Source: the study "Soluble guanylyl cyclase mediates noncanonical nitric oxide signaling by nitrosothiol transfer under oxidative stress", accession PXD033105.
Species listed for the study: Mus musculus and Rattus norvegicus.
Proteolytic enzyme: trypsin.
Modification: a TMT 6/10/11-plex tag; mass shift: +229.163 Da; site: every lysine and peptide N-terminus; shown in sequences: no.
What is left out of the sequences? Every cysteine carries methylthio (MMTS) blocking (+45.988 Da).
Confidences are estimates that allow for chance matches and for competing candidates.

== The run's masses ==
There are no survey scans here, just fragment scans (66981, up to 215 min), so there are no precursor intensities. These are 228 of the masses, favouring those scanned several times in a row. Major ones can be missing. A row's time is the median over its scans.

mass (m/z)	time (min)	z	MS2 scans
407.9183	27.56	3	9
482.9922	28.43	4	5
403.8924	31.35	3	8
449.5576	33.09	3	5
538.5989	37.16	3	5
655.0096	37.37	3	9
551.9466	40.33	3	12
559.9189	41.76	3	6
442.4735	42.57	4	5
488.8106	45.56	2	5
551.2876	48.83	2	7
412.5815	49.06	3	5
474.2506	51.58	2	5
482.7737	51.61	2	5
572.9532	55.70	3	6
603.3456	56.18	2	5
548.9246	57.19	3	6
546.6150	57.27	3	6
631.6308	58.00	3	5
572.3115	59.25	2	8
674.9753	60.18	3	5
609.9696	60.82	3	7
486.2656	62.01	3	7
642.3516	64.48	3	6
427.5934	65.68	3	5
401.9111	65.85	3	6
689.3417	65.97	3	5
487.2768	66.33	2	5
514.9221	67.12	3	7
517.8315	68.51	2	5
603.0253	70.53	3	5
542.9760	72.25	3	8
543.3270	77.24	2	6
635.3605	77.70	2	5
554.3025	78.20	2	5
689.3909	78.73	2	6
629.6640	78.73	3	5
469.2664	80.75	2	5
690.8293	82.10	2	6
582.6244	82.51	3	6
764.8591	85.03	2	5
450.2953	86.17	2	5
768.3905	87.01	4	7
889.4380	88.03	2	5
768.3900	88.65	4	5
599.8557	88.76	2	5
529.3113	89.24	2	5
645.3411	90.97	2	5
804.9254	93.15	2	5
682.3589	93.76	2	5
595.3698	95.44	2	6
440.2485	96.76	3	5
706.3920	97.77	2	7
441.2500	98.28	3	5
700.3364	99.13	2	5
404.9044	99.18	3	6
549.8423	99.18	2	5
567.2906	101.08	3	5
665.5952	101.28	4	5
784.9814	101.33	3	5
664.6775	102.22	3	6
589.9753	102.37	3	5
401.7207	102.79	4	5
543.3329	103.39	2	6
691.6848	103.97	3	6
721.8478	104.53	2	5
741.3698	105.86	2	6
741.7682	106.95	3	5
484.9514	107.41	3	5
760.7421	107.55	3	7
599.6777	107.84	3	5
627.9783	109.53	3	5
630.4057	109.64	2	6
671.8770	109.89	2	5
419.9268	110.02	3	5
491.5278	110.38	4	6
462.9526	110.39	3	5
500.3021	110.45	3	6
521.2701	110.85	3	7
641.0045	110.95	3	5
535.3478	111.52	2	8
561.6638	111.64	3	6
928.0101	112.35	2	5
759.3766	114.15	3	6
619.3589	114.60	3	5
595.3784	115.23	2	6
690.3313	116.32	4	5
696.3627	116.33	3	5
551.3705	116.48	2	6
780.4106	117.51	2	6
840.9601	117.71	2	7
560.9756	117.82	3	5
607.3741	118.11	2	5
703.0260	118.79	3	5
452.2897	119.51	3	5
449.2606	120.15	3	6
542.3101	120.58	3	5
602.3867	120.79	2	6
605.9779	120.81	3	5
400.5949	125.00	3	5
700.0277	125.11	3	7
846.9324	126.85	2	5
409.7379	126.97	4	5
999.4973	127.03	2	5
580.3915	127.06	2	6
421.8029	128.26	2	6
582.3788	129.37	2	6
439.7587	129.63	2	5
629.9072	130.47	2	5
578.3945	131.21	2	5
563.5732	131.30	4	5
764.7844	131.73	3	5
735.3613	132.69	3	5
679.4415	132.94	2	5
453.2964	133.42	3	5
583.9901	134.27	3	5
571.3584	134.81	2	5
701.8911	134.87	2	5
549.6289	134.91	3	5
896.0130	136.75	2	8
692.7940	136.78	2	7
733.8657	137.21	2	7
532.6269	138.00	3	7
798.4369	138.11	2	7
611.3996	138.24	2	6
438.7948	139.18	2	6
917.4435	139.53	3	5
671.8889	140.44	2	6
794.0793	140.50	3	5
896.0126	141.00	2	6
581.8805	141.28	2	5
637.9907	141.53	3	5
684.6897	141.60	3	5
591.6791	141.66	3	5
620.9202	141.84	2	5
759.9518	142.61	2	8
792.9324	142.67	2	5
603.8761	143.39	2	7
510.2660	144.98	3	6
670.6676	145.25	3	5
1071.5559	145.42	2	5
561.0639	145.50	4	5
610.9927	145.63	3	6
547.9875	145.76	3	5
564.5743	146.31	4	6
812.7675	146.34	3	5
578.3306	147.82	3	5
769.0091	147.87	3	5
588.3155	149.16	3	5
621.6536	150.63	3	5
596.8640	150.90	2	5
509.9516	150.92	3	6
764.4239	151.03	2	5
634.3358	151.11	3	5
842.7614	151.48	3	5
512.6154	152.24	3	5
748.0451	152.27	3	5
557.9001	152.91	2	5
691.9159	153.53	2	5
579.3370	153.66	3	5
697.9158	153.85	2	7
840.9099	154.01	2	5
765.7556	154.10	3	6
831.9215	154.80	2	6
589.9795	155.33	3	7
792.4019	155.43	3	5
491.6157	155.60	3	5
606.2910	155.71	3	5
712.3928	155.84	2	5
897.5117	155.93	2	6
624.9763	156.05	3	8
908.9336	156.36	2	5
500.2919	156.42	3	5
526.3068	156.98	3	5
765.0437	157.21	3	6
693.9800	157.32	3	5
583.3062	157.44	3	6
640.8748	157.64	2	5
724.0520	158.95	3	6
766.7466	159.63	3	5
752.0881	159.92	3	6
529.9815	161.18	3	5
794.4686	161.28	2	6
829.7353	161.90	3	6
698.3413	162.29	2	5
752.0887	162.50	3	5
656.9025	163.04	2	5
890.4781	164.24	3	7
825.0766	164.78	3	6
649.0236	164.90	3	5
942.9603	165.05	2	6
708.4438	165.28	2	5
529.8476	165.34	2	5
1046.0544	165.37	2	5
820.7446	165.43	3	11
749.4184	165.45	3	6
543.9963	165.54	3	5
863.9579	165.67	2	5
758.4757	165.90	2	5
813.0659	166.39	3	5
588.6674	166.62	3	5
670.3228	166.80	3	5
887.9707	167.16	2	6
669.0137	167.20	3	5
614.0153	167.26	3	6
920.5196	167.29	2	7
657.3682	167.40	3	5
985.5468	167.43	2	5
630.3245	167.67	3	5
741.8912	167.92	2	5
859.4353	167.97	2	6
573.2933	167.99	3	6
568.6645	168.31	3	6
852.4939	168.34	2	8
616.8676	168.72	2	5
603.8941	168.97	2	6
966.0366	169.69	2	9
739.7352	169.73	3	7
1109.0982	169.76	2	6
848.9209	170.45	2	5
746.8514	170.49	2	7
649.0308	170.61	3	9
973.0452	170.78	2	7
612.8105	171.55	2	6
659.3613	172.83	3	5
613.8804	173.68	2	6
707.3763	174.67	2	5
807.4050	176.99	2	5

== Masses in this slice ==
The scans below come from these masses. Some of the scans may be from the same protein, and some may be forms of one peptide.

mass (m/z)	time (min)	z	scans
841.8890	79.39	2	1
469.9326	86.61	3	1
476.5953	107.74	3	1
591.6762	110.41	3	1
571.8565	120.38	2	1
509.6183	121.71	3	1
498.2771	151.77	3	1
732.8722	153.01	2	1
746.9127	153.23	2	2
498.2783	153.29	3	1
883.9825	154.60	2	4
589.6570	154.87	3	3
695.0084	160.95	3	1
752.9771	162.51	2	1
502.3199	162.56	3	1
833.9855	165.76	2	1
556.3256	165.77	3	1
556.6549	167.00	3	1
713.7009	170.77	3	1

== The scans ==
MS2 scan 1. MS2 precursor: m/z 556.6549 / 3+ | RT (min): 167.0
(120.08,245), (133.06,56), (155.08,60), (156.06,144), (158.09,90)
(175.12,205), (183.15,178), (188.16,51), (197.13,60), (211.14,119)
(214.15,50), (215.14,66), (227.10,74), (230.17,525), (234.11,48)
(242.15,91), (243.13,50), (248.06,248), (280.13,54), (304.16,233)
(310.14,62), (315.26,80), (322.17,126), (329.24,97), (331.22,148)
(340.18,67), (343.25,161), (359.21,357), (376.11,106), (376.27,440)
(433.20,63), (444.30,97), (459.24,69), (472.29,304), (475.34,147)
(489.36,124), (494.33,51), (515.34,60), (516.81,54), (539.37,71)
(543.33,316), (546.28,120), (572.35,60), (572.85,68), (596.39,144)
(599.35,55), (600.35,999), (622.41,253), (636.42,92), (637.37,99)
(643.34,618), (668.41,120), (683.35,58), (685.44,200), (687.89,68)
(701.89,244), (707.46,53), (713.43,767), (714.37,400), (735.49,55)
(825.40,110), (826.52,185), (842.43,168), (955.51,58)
Explained peaks: b4+ 600.35, b5+ 713.43, y5+ 643.34, tag ion 230.17, y6+ 714.37, b1+ 359.21, b3+ 543.33, b2+ 472.29, y2+ 304.16, y1+ 175.12, a5+ 685.44, b6+ 826.52, internal-PL-CO 183.15, y7+ 842.43, a1+ 331.22, y5++ 322.17, y4+ 546.28, internal-PL 211.14, y7-NH3+ 825.40, a2+ 444.30, internal-LQ 242.15, y1-NH3+ 158.09, internal-PLE 340.18, internal-LE-CO 215.14, y3+ 433.20, a3+ 515.34, a4+ 572.35, y8+ 955.51, internal-LQ-CO 214.15, internal-LE 243.13
Top candidate: Q[Deamidated]LAGILQAPLEER (very strong, 99%)
Source protein: Vacuolar protein-sorting-associated protein 36 (Vps36, P0C0A2, Rattus norvegicus)

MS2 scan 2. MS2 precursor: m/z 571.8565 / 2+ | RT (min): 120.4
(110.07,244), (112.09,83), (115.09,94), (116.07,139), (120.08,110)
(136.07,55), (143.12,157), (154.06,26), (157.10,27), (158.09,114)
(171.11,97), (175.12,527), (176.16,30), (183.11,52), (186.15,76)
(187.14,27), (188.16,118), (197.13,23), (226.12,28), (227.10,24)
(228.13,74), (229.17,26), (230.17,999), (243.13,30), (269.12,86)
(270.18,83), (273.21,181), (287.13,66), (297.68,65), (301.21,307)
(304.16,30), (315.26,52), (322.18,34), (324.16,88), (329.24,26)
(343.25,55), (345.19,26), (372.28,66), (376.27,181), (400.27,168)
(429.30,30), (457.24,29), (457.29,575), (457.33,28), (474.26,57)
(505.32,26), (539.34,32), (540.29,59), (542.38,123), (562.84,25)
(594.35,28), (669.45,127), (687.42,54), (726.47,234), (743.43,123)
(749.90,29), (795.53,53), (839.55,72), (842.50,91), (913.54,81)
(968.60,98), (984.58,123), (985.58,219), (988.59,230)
Explained peaks: tag ion 230.17, b3+ 457.29, y1+ 175.12, b1+ 301.21, b6+ 726.47, a1+ 273.21, b2+ 400.27, internal-GI-CO 143.12, b5+ 669.45, y7+ 743.43, y1-NH3+ 158.09, b8+ 968.60, internal-GI 171.11, y8+ 842.50, internal-VGI 270.18, imm R-NH3 112.09, b7+ 839.55, a2+ 372.28, y2-NH3+ 287.13, y4+ 474.26, a3+ 429.30, internal-IE 243.13, y2+ 304.16, y4-NH3+ 457.24, internal-VG 157.10
Top candidate: AVGIVGIER (very strong, 99%)
Source protein: Vacuolar protein-sorting-associated protein 36 (Vps36, P0C0A2, Rattus norvegicus)

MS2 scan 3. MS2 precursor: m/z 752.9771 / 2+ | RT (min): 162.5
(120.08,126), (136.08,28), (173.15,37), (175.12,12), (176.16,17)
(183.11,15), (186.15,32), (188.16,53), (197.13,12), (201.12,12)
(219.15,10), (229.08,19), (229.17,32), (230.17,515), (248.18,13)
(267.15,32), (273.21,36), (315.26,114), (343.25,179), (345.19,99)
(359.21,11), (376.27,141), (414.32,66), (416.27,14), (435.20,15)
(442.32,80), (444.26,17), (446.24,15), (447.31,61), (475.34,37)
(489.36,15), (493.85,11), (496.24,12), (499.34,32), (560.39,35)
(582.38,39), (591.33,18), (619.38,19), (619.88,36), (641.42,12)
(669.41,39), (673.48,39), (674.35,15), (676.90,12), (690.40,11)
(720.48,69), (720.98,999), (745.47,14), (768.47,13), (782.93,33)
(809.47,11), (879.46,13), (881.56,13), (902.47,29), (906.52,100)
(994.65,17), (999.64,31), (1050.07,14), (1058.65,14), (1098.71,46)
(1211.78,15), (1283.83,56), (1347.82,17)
Explained peaks: p-CH4SO++ 720.98, tag ion 230.17, b1+ 343.25, y1+ 376.27, a1+ 315.26, b2+ 442.32, a2+ 414.32, y2+ 447.31, b4-CH4SO+ 582.38, b5-CH4SO+ 669.41, y4+ 673.48, y3+ 560.39, b3+ 499.34, y8-CH4SO+ 999.64, b8-CH4SO+ 994.65, b8+ 1058.65, b7-CH4SO+ 881.56, b6-CH4SO+ 768.47
Top candidate: LVGM[Oxidation]SVLLAK (very strong, 99%)
Source protein: Vacuolar protein-sorting-associated protein 36 (Vps36, P0C0A2, Rattus norvegicus)

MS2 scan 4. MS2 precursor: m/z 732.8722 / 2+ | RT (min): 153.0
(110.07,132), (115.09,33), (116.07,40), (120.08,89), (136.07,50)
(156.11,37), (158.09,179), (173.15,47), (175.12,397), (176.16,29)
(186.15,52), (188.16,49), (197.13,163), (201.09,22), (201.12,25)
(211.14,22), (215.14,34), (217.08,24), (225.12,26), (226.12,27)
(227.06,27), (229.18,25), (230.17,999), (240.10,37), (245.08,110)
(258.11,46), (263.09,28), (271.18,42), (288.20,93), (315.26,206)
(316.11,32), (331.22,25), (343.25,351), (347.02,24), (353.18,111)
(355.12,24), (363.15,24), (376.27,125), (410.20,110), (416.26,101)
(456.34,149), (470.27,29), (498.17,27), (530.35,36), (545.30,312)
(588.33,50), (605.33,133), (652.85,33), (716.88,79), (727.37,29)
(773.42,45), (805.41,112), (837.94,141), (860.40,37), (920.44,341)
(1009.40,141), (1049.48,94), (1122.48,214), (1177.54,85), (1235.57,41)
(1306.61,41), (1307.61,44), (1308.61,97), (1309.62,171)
Explained peaks: tag ion 230.17, y1+ 175.12, b1+ 343.25, b6+ 920.44, y4+ 545.30, y9+ 1122.48, a1+ 315.26, y1-NH3+ 158.09, b2+ 456.34, y8+ 1009.40, b3+ 605.33, b5+ 805.41, internal-ED 245.08, y3+ 416.26, b7+ 1049.48, y2+ 288.20, b8+ 1177.54, internal-EQ 258.11, y2-NH3+ 271.18, y7+ 860.40, internal-EQ-H2O 240.10, internal-AED 316.11, internal-LC 263.09, internal-ED-H2O 227.06, internal-ED-CO 217.08, internal-AE 201.09
Top candidate: LLCAEDEQIR (very strong, 99%)
Source protein: Growth factor receptor-bound protein 10 (Grb10, P0CE43, Rattus norvegicus)

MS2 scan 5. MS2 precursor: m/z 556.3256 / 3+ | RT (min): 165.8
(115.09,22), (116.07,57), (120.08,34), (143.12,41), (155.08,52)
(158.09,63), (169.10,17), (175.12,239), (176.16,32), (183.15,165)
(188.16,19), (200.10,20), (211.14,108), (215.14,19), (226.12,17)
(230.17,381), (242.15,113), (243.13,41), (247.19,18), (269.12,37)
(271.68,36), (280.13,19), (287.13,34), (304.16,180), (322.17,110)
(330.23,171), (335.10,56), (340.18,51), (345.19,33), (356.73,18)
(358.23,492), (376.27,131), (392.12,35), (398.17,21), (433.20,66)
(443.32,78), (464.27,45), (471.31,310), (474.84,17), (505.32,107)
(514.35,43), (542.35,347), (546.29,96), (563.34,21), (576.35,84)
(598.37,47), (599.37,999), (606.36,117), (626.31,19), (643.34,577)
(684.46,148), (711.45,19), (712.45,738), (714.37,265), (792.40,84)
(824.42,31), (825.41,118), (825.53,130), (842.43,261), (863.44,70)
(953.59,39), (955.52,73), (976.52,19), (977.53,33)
Relative to scan 1, this peptide measures about 0.99 Da lighter. The peaks in common include scan 1's y2+, y3+, y4+, y5+, y5++, y6+, y7+ and y8+. Moved by the same mass: that scan's b1+ to 358.23, b2+ to 471.31, b3+ to 542.35, b4+ to 599.37, b5+ to 712.45.
Explained peaks: b4+ 599.37, b5+ 712.45, y5+ 643.34, b1+ 358.23, tag ion 230.17, b3+ 542.35, b2+ 471.31, y6+ 714.37, y7+ 842.43, y1+ 175.12, y2+ 304.16, a1+ 330.23, internal-PL-CO 183.15, a5+ 684.46, b6+ 825.53, y7-NH3+ 825.41, internal-LQ 242.15, y5++ 322.17, internal-PL 211.14, y4+ 546.29, a2+ 443.32, y8+ 955.52, y3+ 433.20, y1-NH3+ 158.09, internal-PLE 340.18, a3+ 514.35, internal-LE 243.13, b7+ 953.59, y2-NH3+ 287.13, y7-H2O+ 824.42, internal-QA 200.10, internal-LE-CO 215.14, y5-NH3+ 626.31, internal-AP 169.10
Top candidate: QLAGILQAPLEER (very strong, 99%)
Source protein: Vacuolar protein-sorting-associated protein 36 (Vps36, P0C0A2, Rattus norvegicus)
Likely co-fragmented peptide: FSVNDALLAQK, 3+, precursor 555.33. Ions: y1+ 376.27, b2+ 464.27, b3+ 563.34, b5+ 792.40, b6+ 863.44, b7+ 976.52

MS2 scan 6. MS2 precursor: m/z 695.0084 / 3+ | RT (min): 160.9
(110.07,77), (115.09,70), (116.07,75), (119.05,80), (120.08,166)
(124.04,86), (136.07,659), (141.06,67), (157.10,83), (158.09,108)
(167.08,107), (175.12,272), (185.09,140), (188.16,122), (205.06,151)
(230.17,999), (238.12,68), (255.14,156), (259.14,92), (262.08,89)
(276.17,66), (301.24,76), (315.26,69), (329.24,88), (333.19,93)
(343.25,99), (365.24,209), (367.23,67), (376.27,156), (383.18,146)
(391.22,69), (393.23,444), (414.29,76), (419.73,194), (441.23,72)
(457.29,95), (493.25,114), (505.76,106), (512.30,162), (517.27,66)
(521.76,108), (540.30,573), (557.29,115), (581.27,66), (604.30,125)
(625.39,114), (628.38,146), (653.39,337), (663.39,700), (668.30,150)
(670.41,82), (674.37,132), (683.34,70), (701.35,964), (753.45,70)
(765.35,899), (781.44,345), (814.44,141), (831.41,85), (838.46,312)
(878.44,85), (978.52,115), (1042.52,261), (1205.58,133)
Explained peaks: tag ion 230.17, y7-CH4SO+ 701.35, y7+ 765.35, imm Y 136.07, b2+ 540.30, b1+ 393.23, b4+ 781.44, b3+ 653.39, b5+ 838.46, y1+ 175.12, b7+ 1042.52, a1+ 365.24, imm F 120.08, a2+ 512.30, internal-GM[Oxidation] 205.06, y6+ 668.30, y7++ 383.18, y8-CH4SO+ 814.44, internal-PS 185.09, b8+ 1205.58, y6-CH4SO+ 604.30, b7-CH4SO+ 978.52, a3+ 625.39, y1-NH3+ 158.09, internal-PS-H2O 167.08, y2-NH3+ 259.14, internal-GM[Oxidation]G 262.08, y8+ 878.44, internal-PS-CO 157.10, a4+ 753.45, y2+ 276.17, y5-CH4SO+ 517.27, y5+ 581.27
Top candidate: YFLQGM[Oxidation]GYIPSASM[Oxidation]TR (very strong, 99%)
Source protein: Protein NDRG3 (Ndrg3, Q6AYR2, Rattus norvegicus)

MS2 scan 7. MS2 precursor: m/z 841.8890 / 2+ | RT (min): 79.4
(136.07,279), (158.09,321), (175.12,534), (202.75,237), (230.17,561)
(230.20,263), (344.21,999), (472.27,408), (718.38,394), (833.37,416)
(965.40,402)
Explained peaks: b1+ 344.21, tag ion 230.17, y1+ 175.12, p-NH3++ 833.37, b2+ 472.27, b6+ 965.40, y7+ 718.38, y1-NH3+ 158.09
Top candidate: NQCQTDTANAVSR (strong, 90%)
Source protein: Growth factor receptor-bound protein 10 (Grb10, P0CE43, Rattus norvegicus)

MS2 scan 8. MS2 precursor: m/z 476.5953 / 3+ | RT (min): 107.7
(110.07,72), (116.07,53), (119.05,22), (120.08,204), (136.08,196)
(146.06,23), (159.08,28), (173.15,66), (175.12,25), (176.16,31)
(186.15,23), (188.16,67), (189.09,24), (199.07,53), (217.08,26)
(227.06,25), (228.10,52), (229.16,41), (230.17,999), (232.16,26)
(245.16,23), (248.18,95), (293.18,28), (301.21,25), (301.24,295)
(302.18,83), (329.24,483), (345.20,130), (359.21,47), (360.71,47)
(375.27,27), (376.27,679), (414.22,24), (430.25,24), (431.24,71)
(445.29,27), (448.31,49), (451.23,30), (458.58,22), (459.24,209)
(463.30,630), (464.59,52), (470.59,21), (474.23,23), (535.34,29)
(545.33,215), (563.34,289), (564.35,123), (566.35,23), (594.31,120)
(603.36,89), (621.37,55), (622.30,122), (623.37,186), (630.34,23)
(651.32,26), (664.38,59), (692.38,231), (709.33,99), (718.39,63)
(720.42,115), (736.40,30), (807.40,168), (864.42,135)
Explained peaks: tag ion 230.17, y1+ 376.27, y2+ 463.30, b1+ 329.24, a1+ 301.24, b3+ 563.34, b4+ 692.38, b3-H2O+ 545.33, imm F 120.08, b5+ 807.40, b6+ 864.42, y3+ 564.35, y4-H2O+ 603.36, y4-H2O++ 302.18, y5-H2O+ 718.39, a4+ 664.38, y4+ 621.37, internal-SE-H2O 199.07, a2+ 448.31, y5+ 736.40, a3+ 535.34, internal-GT 159.08, y2-H2O+ 445.29, y2++ 232.16, internal-SE 217.08, internal-TS 189.09, p-H2O+++ 470.59
Top candidate: VFSEDGTSK (very strong, 99%)
Source protein: Growth factor receptor-bound protein 10 (Grb10, P0CE43, Rattus norvegicus)

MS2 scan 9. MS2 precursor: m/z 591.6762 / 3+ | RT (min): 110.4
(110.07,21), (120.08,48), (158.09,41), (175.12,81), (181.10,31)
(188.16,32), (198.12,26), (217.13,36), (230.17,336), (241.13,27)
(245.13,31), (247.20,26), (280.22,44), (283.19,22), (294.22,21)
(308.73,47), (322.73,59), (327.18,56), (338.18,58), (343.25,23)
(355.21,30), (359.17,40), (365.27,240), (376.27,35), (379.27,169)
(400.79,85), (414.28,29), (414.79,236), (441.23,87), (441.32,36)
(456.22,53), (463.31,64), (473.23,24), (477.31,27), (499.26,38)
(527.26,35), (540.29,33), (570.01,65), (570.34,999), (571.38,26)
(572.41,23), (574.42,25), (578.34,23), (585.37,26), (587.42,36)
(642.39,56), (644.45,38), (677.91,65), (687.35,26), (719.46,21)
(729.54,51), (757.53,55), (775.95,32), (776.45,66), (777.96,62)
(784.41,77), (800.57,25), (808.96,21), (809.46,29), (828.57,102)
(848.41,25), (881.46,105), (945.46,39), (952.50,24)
Explained peaks: p-CH4SO+++ 570.34, tag ion 230.17, b4++ 414.79, b3++ 379.27, y8-CH4SO+ 881.46, b4+ 828.57, y8-CH4SO++ 441.23, y1+ 175.12, y7-CH4SO+ 784.41, b9++ 677.91, b5++ 463.31, b2++ 322.73, b8++ 642.39, b3+ 757.53, internal-PPFN 456.22, a3+ 729.54, imm F 120.08, y1-NH3+ 158.09, internal-PFN 359.17, y8+ 945.46, b2+ 644.45, b1+ 587.42, internal-PPFNA 527.26, y5-CH4SO+ 540.29, y3-CH4SO+ 355.21, b7++ 585.37, y6-CH4SO+ 687.35, a4+ 800.57, y7+ 848.41, y9-CH4SO+ 952.50, y8++ 473.23, b1++ 294.22
Top candidate: KGLAPPFNAPM[Oxidation]R (very strong, 99%)
Source protein: Growth factor receptor-bound protein 10 (Grb10, P0CE43, Rattus norvegicus)

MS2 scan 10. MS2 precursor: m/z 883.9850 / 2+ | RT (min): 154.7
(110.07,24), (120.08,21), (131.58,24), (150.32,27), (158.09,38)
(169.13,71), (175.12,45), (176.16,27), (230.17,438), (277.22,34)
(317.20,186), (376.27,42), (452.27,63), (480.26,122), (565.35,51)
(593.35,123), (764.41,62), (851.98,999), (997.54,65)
Explained peaks: p-CH4SO++ 851.98, tag ion 230.17, b1+ 317.20, b3+ 593.35, b2+ 480.26, y10-CH4SO+ 997.54, a2+ 452.27, a3+ 565.35, y1+ 175.12, y1-NH3+ 158.09
Top candidate: SYLLSM[Oxidation]GIANPVTR (strong, 90%)
Source protein: Vacuolar protein-sorting-associated protein 36 (Vps36, P0C0A2, Rattus norvegicus)

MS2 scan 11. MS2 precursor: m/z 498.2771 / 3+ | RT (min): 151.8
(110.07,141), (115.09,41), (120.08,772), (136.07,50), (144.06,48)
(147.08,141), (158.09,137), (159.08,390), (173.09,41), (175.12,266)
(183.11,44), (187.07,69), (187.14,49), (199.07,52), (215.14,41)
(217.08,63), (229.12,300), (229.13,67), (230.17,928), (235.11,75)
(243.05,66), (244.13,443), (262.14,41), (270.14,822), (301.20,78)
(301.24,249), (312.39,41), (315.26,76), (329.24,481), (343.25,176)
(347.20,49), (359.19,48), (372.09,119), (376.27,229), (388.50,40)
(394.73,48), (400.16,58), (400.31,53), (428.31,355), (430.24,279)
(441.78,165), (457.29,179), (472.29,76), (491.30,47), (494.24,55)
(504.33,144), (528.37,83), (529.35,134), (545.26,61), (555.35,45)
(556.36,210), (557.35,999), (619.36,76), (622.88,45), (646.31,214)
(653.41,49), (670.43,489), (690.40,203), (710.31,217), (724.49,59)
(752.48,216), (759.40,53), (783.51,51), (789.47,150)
Explained peaks: b3+ 557.35, tag ion 230.17, b4+ 670.43, b1+ 329.24, b2+ 428.31, y4-CH4SO+ 430.24, y1+ 175.12, a1+ 301.24, y6+ 710.31, y6-CH4SO+ 646.31, y1-NH3+ 158.09, a3+ 529.35, y2-NH3+ 229.13, y5-CH4SO+ 545.26, y4+ 494.24, y7-CH4SO+ 759.40, a2+ 400.31, b5+ 783.51, y3+ 347.20
Top candidate: VVEILTDM[Oxidation]TAR (very strong, 99%)
Source protein: Growth factor receptor-bound protein 10 (Grb10, P0CE43, Rattus norvegicus)
Likely co-fragmented peptide: IEFAVAEGAK, 3+, precursor 498.30. Ions: y1+ 376.27, b2+ 472.29, y3+ 504.33, b3+ 619.36, b4+ 690.40, b5+ 789.47

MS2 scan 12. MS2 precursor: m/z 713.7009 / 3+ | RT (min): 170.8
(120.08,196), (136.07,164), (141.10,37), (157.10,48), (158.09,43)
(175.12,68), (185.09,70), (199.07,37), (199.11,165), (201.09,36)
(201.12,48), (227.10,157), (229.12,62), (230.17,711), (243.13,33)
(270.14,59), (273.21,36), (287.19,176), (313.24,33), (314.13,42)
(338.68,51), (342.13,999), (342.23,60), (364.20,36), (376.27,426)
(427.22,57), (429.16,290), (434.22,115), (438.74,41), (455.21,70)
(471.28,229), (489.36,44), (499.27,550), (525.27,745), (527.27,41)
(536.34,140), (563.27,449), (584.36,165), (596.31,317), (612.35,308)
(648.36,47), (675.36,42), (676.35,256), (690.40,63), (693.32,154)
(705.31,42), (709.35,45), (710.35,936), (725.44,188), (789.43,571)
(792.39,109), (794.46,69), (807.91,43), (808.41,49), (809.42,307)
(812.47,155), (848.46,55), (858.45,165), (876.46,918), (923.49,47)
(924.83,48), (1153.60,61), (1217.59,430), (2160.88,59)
Explained peaks: internal-PED 342.13, y4+ 710.35, b6+ 876.46, y2+ 525.27, tag ion 230.17, b5+ 789.43, b3-CH4SO+ 499.27, b3+ 563.27, b9+ 1217.59, y1+ 376.27, y3+ 596.31, b4-CH4SO+ 612.35, y5+ 809.42, internal-SPED 429.16, b4+ 676.35, b5-CH4SO+ 725.44, b1+ 287.19, internal-PE-CO 199.11, b6-H2O+ 858.45, internal-PE 227.10, b6-CH4SO+ 812.47, y4-NH3+ 693.32, b2+ 434.22, y5-NH3+ 792.39, internal-SP 185.09, internal-PEDL 455.21, internal-DL 229.12, internal-LSPE 427.22, internal-LS 201.12, internal-SP-CO 157.10, a4+ 648.36, internal-SPE 314.13, internal-EL 243.13
Top candidate: GM[Oxidation]ELLSPEDLVNACK (very strong, 99%)
Source protein: Vacuolar protein-sorting-associated protein 36 (Vps36, P0C0A2, Rattus norvegicus)

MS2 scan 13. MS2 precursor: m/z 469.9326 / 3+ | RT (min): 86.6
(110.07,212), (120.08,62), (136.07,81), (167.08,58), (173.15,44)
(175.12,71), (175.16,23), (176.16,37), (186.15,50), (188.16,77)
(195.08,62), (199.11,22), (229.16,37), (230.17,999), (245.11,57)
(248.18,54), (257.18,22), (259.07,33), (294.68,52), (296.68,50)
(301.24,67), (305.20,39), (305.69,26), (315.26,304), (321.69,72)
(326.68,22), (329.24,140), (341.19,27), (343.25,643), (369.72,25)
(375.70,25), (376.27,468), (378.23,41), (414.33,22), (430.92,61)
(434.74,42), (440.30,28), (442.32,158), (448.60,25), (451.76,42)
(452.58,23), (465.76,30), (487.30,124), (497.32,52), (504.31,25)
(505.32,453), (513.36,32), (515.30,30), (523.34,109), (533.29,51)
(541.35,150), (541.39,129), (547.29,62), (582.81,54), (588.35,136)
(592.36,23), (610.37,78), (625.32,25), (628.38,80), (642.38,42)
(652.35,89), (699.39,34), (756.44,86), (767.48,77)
Explained peaks: tag ion 230.17, b1+ 343.25, y1+ 376.27, y2+ 505.32, a1+ 315.26, b3+ 541.35, y3-CH4SO+ 588.35, y2-H2O+ 487.30, b3-H2O+ 523.34, y3+ 652.35, b5+ 756.44, b4+ 628.38, b4-H2O+ 610.37, y3-CH4SO++ 294.68, a3+ 513.36, b2+ 440.30, p-CH4SO+++ 448.60, y3++ 326.68, internal-PT 199.11
Top candidate: IPTSQM[Oxidation]EK (very strong, 99%)
Source protein: Growth factor receptor-bound protein 10 (Grb10, P0CE43, Rattus norvegicus)

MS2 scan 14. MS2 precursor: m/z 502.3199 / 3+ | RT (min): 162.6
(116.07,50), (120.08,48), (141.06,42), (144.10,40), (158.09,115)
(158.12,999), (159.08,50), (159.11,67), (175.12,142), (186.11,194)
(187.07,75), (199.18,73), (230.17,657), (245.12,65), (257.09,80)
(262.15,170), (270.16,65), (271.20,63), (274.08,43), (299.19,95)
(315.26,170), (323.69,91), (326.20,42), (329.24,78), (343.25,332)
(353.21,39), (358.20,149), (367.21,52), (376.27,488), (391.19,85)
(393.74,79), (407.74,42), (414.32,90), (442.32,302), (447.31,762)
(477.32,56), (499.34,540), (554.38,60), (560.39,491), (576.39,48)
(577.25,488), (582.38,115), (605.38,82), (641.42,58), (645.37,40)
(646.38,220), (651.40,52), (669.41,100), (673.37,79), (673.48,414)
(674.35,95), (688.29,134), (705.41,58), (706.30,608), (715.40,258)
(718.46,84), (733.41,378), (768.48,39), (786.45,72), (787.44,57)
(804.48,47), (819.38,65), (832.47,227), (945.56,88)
The same neutral mass as scan 3, at another charge and at about the same time. Shared peaks include that scan's b1+, b2+, b3+, y1+, y2+, y3+ and y4+.
Explained peaks: y2+ 447.31, tag ion 230.17, b3+ 499.34, y3+ 560.39, y1+ 376.27, y4+ 673.48, b5+ 733.41, b1+ 343.25, b2+ 442.32, b5-H2O+ 715.40, b6+ 832.47, b4+ 646.38, a1+ 315.26, b4-CH4SO+ 582.38, b5-CH4SO+ 669.41, a2+ 414.32, b7+ 945.56, a5+ 705.41, a6+ 804.48, b6-CH4SO+ 768.48
Top candidate: LVGM[Oxidation]SVLLAK (very strong, 99%)
Source protein: Vacuolar protein-sorting-associated protein 36 (Vps36, P0C0A2, Rattus norvegicus)

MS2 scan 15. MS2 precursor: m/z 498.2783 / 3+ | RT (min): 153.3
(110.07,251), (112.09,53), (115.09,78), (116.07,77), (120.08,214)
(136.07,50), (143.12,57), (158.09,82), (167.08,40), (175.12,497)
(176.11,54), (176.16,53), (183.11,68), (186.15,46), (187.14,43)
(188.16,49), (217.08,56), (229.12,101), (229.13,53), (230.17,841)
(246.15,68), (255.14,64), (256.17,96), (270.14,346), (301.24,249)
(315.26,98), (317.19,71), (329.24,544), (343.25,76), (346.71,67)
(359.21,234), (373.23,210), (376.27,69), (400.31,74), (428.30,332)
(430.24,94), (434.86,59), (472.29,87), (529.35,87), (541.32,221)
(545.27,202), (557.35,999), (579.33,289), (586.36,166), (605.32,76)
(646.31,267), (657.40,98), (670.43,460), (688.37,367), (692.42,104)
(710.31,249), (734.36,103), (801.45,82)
Same precursor as scan 11, but 2 min later. Shared peaks include scan 11's b1+, b2+, b3+, b4+, y1+ and y6+.
Explained peaks: b3+ 557.35, tag ion 230.17, b1+ 329.24, y1+ 175.12, b4+ 670.43, b2+ 428.30, y6-CH4SO+ 646.31, y6+ 710.31, a1+ 301.24, y5-CH4SO+ 545.27, y4-CH4SO+ 430.24, a3+ 529.35, y1-NH3+ 158.09, a2+ 400.31, y2+ 246.15, y2-NH3+ 229.13, imm R-NH3 112.09
Top candidate: VVEILTDM[Oxidation]TAR (very strong, 99%)
Source protein: Growth factor receptor-bound protein 10 (Grb10, P0CE43, Rattus norvegicus)
Likely co-fragmented peptide: LM[Oxidation]DEVAGIVAAR, 3+, precursor 497.28. Ions: y3+ 317.19, y6+ 586.36, b3+ 605.32, y7+ 657.40, b4+ 734.36

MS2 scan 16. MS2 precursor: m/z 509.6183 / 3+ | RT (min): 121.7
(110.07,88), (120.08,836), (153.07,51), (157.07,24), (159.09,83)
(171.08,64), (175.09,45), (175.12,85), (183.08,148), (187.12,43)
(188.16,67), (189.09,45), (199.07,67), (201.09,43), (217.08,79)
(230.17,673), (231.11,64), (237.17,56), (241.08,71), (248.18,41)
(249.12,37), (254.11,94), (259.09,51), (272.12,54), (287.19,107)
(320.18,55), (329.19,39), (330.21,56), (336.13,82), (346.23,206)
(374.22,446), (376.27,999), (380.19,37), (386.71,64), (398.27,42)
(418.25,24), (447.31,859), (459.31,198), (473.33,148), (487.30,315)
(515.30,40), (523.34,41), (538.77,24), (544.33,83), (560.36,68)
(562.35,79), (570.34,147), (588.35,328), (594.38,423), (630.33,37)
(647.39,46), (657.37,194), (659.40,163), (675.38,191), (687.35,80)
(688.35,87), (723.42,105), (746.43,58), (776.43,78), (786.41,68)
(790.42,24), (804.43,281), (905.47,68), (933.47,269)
Explained peaks: y1+ 376.27, y2+ 447.31, imm F 120.08, tag ion 230.17, b2+ 374.22, y3+ 594.38, b4+ 588.35, b3+ 487.30, b6+ 804.43, b7+ 933.47, a2+ 346.23, a3+ 459.31, b5-H2O+ 657.37, b5+ 675.38, b4-H2O+ 570.34, b1+ 287.19, y4+ 723.42, internal-SE 217.08, a6+ 776.43, internal-EE-H2O 241.08, b6-H2O+ 786.41, a7+ 905.47, a4+ 560.36, internal-SE-H2O 199.07, internal-TS-H2O 171.08, internal-EE 259.09, a5+ 647.39, internal-TS 189.09
Top candidate: GSLTSEEFAK (very strong, 99%)
Source protein: Vacuolar protein-sorting-associated protein 36 (Vps36, P0C0A2, Rattus norvegicus)

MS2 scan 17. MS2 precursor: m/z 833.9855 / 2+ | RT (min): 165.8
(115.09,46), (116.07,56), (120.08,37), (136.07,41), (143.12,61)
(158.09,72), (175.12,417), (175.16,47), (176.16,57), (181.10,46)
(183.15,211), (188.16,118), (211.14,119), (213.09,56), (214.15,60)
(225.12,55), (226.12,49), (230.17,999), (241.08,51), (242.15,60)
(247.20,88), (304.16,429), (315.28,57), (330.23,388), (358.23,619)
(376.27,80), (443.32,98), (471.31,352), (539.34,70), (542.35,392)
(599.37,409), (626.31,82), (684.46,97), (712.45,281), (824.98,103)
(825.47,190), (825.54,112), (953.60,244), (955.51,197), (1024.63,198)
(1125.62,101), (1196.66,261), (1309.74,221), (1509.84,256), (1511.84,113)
The same neutral mass as scan 5, in a different charge state and at about the same time. The peaks in common include scan 5's b3+, b4+, b5+, b6+, b7+, y1+, y2+ and y8+.
Explained peaks: tag ion 230.17, b1+ 358.23, y2+ 304.16, y1+ 175.12, b4+ 599.37, b3+ 542.35, a1+ 330.23, b2+ 471.31, b5+ 712.45, y11+ 1196.66, b7+ 953.60, y12+ 1309.74, internal-PL-CO 183.15, b8+ 1024.63, y8+ 955.51, p-NH3++ 825.47, internal-PL 211.14, b6+ 825.54, p-H2O++ 824.98, y10+ 1125.62, a2+ 443.32, a5+ 684.46, y5-NH3+ 626.31, y1-NH3+ 158.09, internal-LQ-CO 214.15, internal-LQ 242.15
Top candidate: QLAGILQAPLEER (very strong, 99%)
Source protein: Vacuolar protein-sorting-associated protein 36 (Vps36, P0C0A2, Rattus norvegicus)

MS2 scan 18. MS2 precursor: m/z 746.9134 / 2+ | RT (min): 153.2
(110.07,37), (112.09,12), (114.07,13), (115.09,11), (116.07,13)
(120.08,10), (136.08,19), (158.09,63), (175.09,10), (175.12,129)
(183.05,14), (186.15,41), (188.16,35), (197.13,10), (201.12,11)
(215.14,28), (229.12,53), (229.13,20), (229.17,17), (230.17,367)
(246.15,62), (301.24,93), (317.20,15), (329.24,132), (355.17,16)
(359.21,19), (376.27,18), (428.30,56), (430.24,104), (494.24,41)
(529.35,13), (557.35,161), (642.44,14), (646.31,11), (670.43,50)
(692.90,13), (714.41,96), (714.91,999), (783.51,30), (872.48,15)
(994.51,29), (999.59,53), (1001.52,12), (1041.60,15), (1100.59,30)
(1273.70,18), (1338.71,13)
The same neutral mass as scan 15, in a different charge state and at about the same time. Recurring here: that scan's b1+, b2+, b3+, b4+, y1+ and y2+.
Explained peaks: p-CH4SO++ 714.91, tag ion 230.17, b3+ 557.35, b1+ 329.24, y1+ 175.12, y4-CH4SO+ 430.24, a1+ 301.24, y1-NH3+ 158.09, y2+ 246.15, b2+ 428.30, b7+ 999.59, b4+ 670.43, y4+ 494.24, b5+ 783.51, y10-CH4SO+ 1100.59, y2-NH3+ 229.13, y8-CH4SO+ 872.48, a4+ 642.44, a3+ 529.35, imm R-NH3 112.09, y9-CH4SO+ 1001.52, y6-CH4SO+ 646.31
Top candidate: VVEILTDM[Oxidation]TAR (very strong, 99%)
Source protein: Growth factor receptor-bound protein 10 (Grb10, P0CE43, Rattus norvegicus)

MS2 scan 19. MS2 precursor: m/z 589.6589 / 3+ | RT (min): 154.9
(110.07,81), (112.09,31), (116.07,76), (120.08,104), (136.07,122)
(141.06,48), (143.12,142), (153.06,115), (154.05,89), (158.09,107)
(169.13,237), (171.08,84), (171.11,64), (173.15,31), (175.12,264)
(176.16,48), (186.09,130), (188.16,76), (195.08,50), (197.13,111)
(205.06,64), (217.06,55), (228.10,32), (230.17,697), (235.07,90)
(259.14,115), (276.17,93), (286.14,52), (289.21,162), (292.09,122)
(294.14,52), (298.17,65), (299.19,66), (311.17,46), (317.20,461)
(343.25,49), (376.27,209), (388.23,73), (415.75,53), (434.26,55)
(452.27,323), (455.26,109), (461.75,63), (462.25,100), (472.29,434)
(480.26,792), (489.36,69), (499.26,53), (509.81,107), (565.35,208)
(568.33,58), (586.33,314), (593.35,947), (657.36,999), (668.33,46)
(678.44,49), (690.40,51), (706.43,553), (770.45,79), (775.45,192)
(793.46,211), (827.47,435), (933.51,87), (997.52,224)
The same neutral mass as scan 10, in a different charge state and at about the same time. The peaks in common include scan 10's b1+, b2+, b3+ and y1+.
Explained peaks: y6+ 657.36, b3+ 593.35, b2+ 480.26, tag ion 230.17, b4+ 706.43, b1+ 317.20, y8+ 827.47, y4+ 472.29, a2+ 452.27, y5+ 586.33, y1+ 175.12, internal-PV-CO 169.13, b7+ 997.52, b5+ 793.46, a3+ 565.35, b5-H2O+ 775.45, a1+ 289.21, internal-GI-CO 143.12, internal-AN 186.09, imm Y 136.07, internal-SM[Oxidation]G 292.09, y2-NH3+ 259.14, internal-PV 197.13, y4-NH3+ 455.26, y1-NH3+ 158.09, b2-H2O+ 462.25, y2+ 276.17, internal-SM[Oxidation] 235.07, y7+ 770.45, internal-PVT 298.17, internal-M[Oxidation]G 205.06, internal-GI 171.11, p-CH4SO+++ 568.33, internal-SM[Oxidation]-H2O 217.06, a4+ 678.44, internal-NPV 311.17, imm R-NH3 112.09
Top candidate: SYLLSM[Oxidation]GIANPVTR (very strong, 99%)
Source protein: Vacuolar protein-sorting-associated protein 36 (Vps36, P0C0A2, Rattus norvegicus)

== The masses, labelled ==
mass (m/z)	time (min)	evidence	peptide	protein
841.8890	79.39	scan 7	NQCQTDTANAVSR	Grb10
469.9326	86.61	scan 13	IPTSQM[Oxidation]EK	Grb10
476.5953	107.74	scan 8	VFSEDGTSK	Grb10
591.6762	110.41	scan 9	KGLAPPFNAPM[Oxidation]R	Grb10
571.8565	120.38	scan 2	AVGIVGIER	Vps36
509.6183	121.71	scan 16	GSLTSEEFAK	Vps36
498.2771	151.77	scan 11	VVEILTDM[Oxidation]TAR	Grb10
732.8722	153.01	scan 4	LLCAEDEQIR	Grb10
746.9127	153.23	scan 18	VVEILTDM[Oxidation]TAR	Grb10
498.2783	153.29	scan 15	VVEILTDM[Oxidation]TAR	Grb10
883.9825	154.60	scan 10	SYLLSM[Oxidation]GIANPVTR	Vps36
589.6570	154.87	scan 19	SYLLSM[Oxidation]GIANPVTR	Vps36
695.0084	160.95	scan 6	YFLQGM[Oxidation]GYIPSASM[Oxidation]TR	Ndrg3
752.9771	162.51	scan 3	LVGM[Oxidation]SVLLAK	Vps36
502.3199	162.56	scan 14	LVGM[Oxidation]SVLLAK	Vps36
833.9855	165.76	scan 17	QLAGILQAPLEER	Vps36
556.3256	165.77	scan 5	QLAGILQAPLEER	Vps36
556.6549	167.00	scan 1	Q[Deamidated]LAGILQAPLEER	Vps36
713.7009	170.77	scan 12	GM[Oxidation]ELLSPEDLVNACK	Vps36

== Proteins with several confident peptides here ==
- Scans 1, 2, 3, 5, 10, 12, 14, 16, 17 and 19: 6 peptides of Vacuolar protein-sorting-associated protein 36 (Vps36, P0C0A2, Rattus norvegicus). These scans cover residues 153-161, 219-232, 248-260, 278-292 and 335-354 of its 386 residues.
- Scans 4, 7, 8, 9, 11, 13, 15 and 18: 6 peptides of Growth factor receptor-bound protein 10 (Grb10, P0CE43, Rattus norvegicus). These scans cover residues 148-168, 177-196, 383-392 and 419-430 of its 599 residues.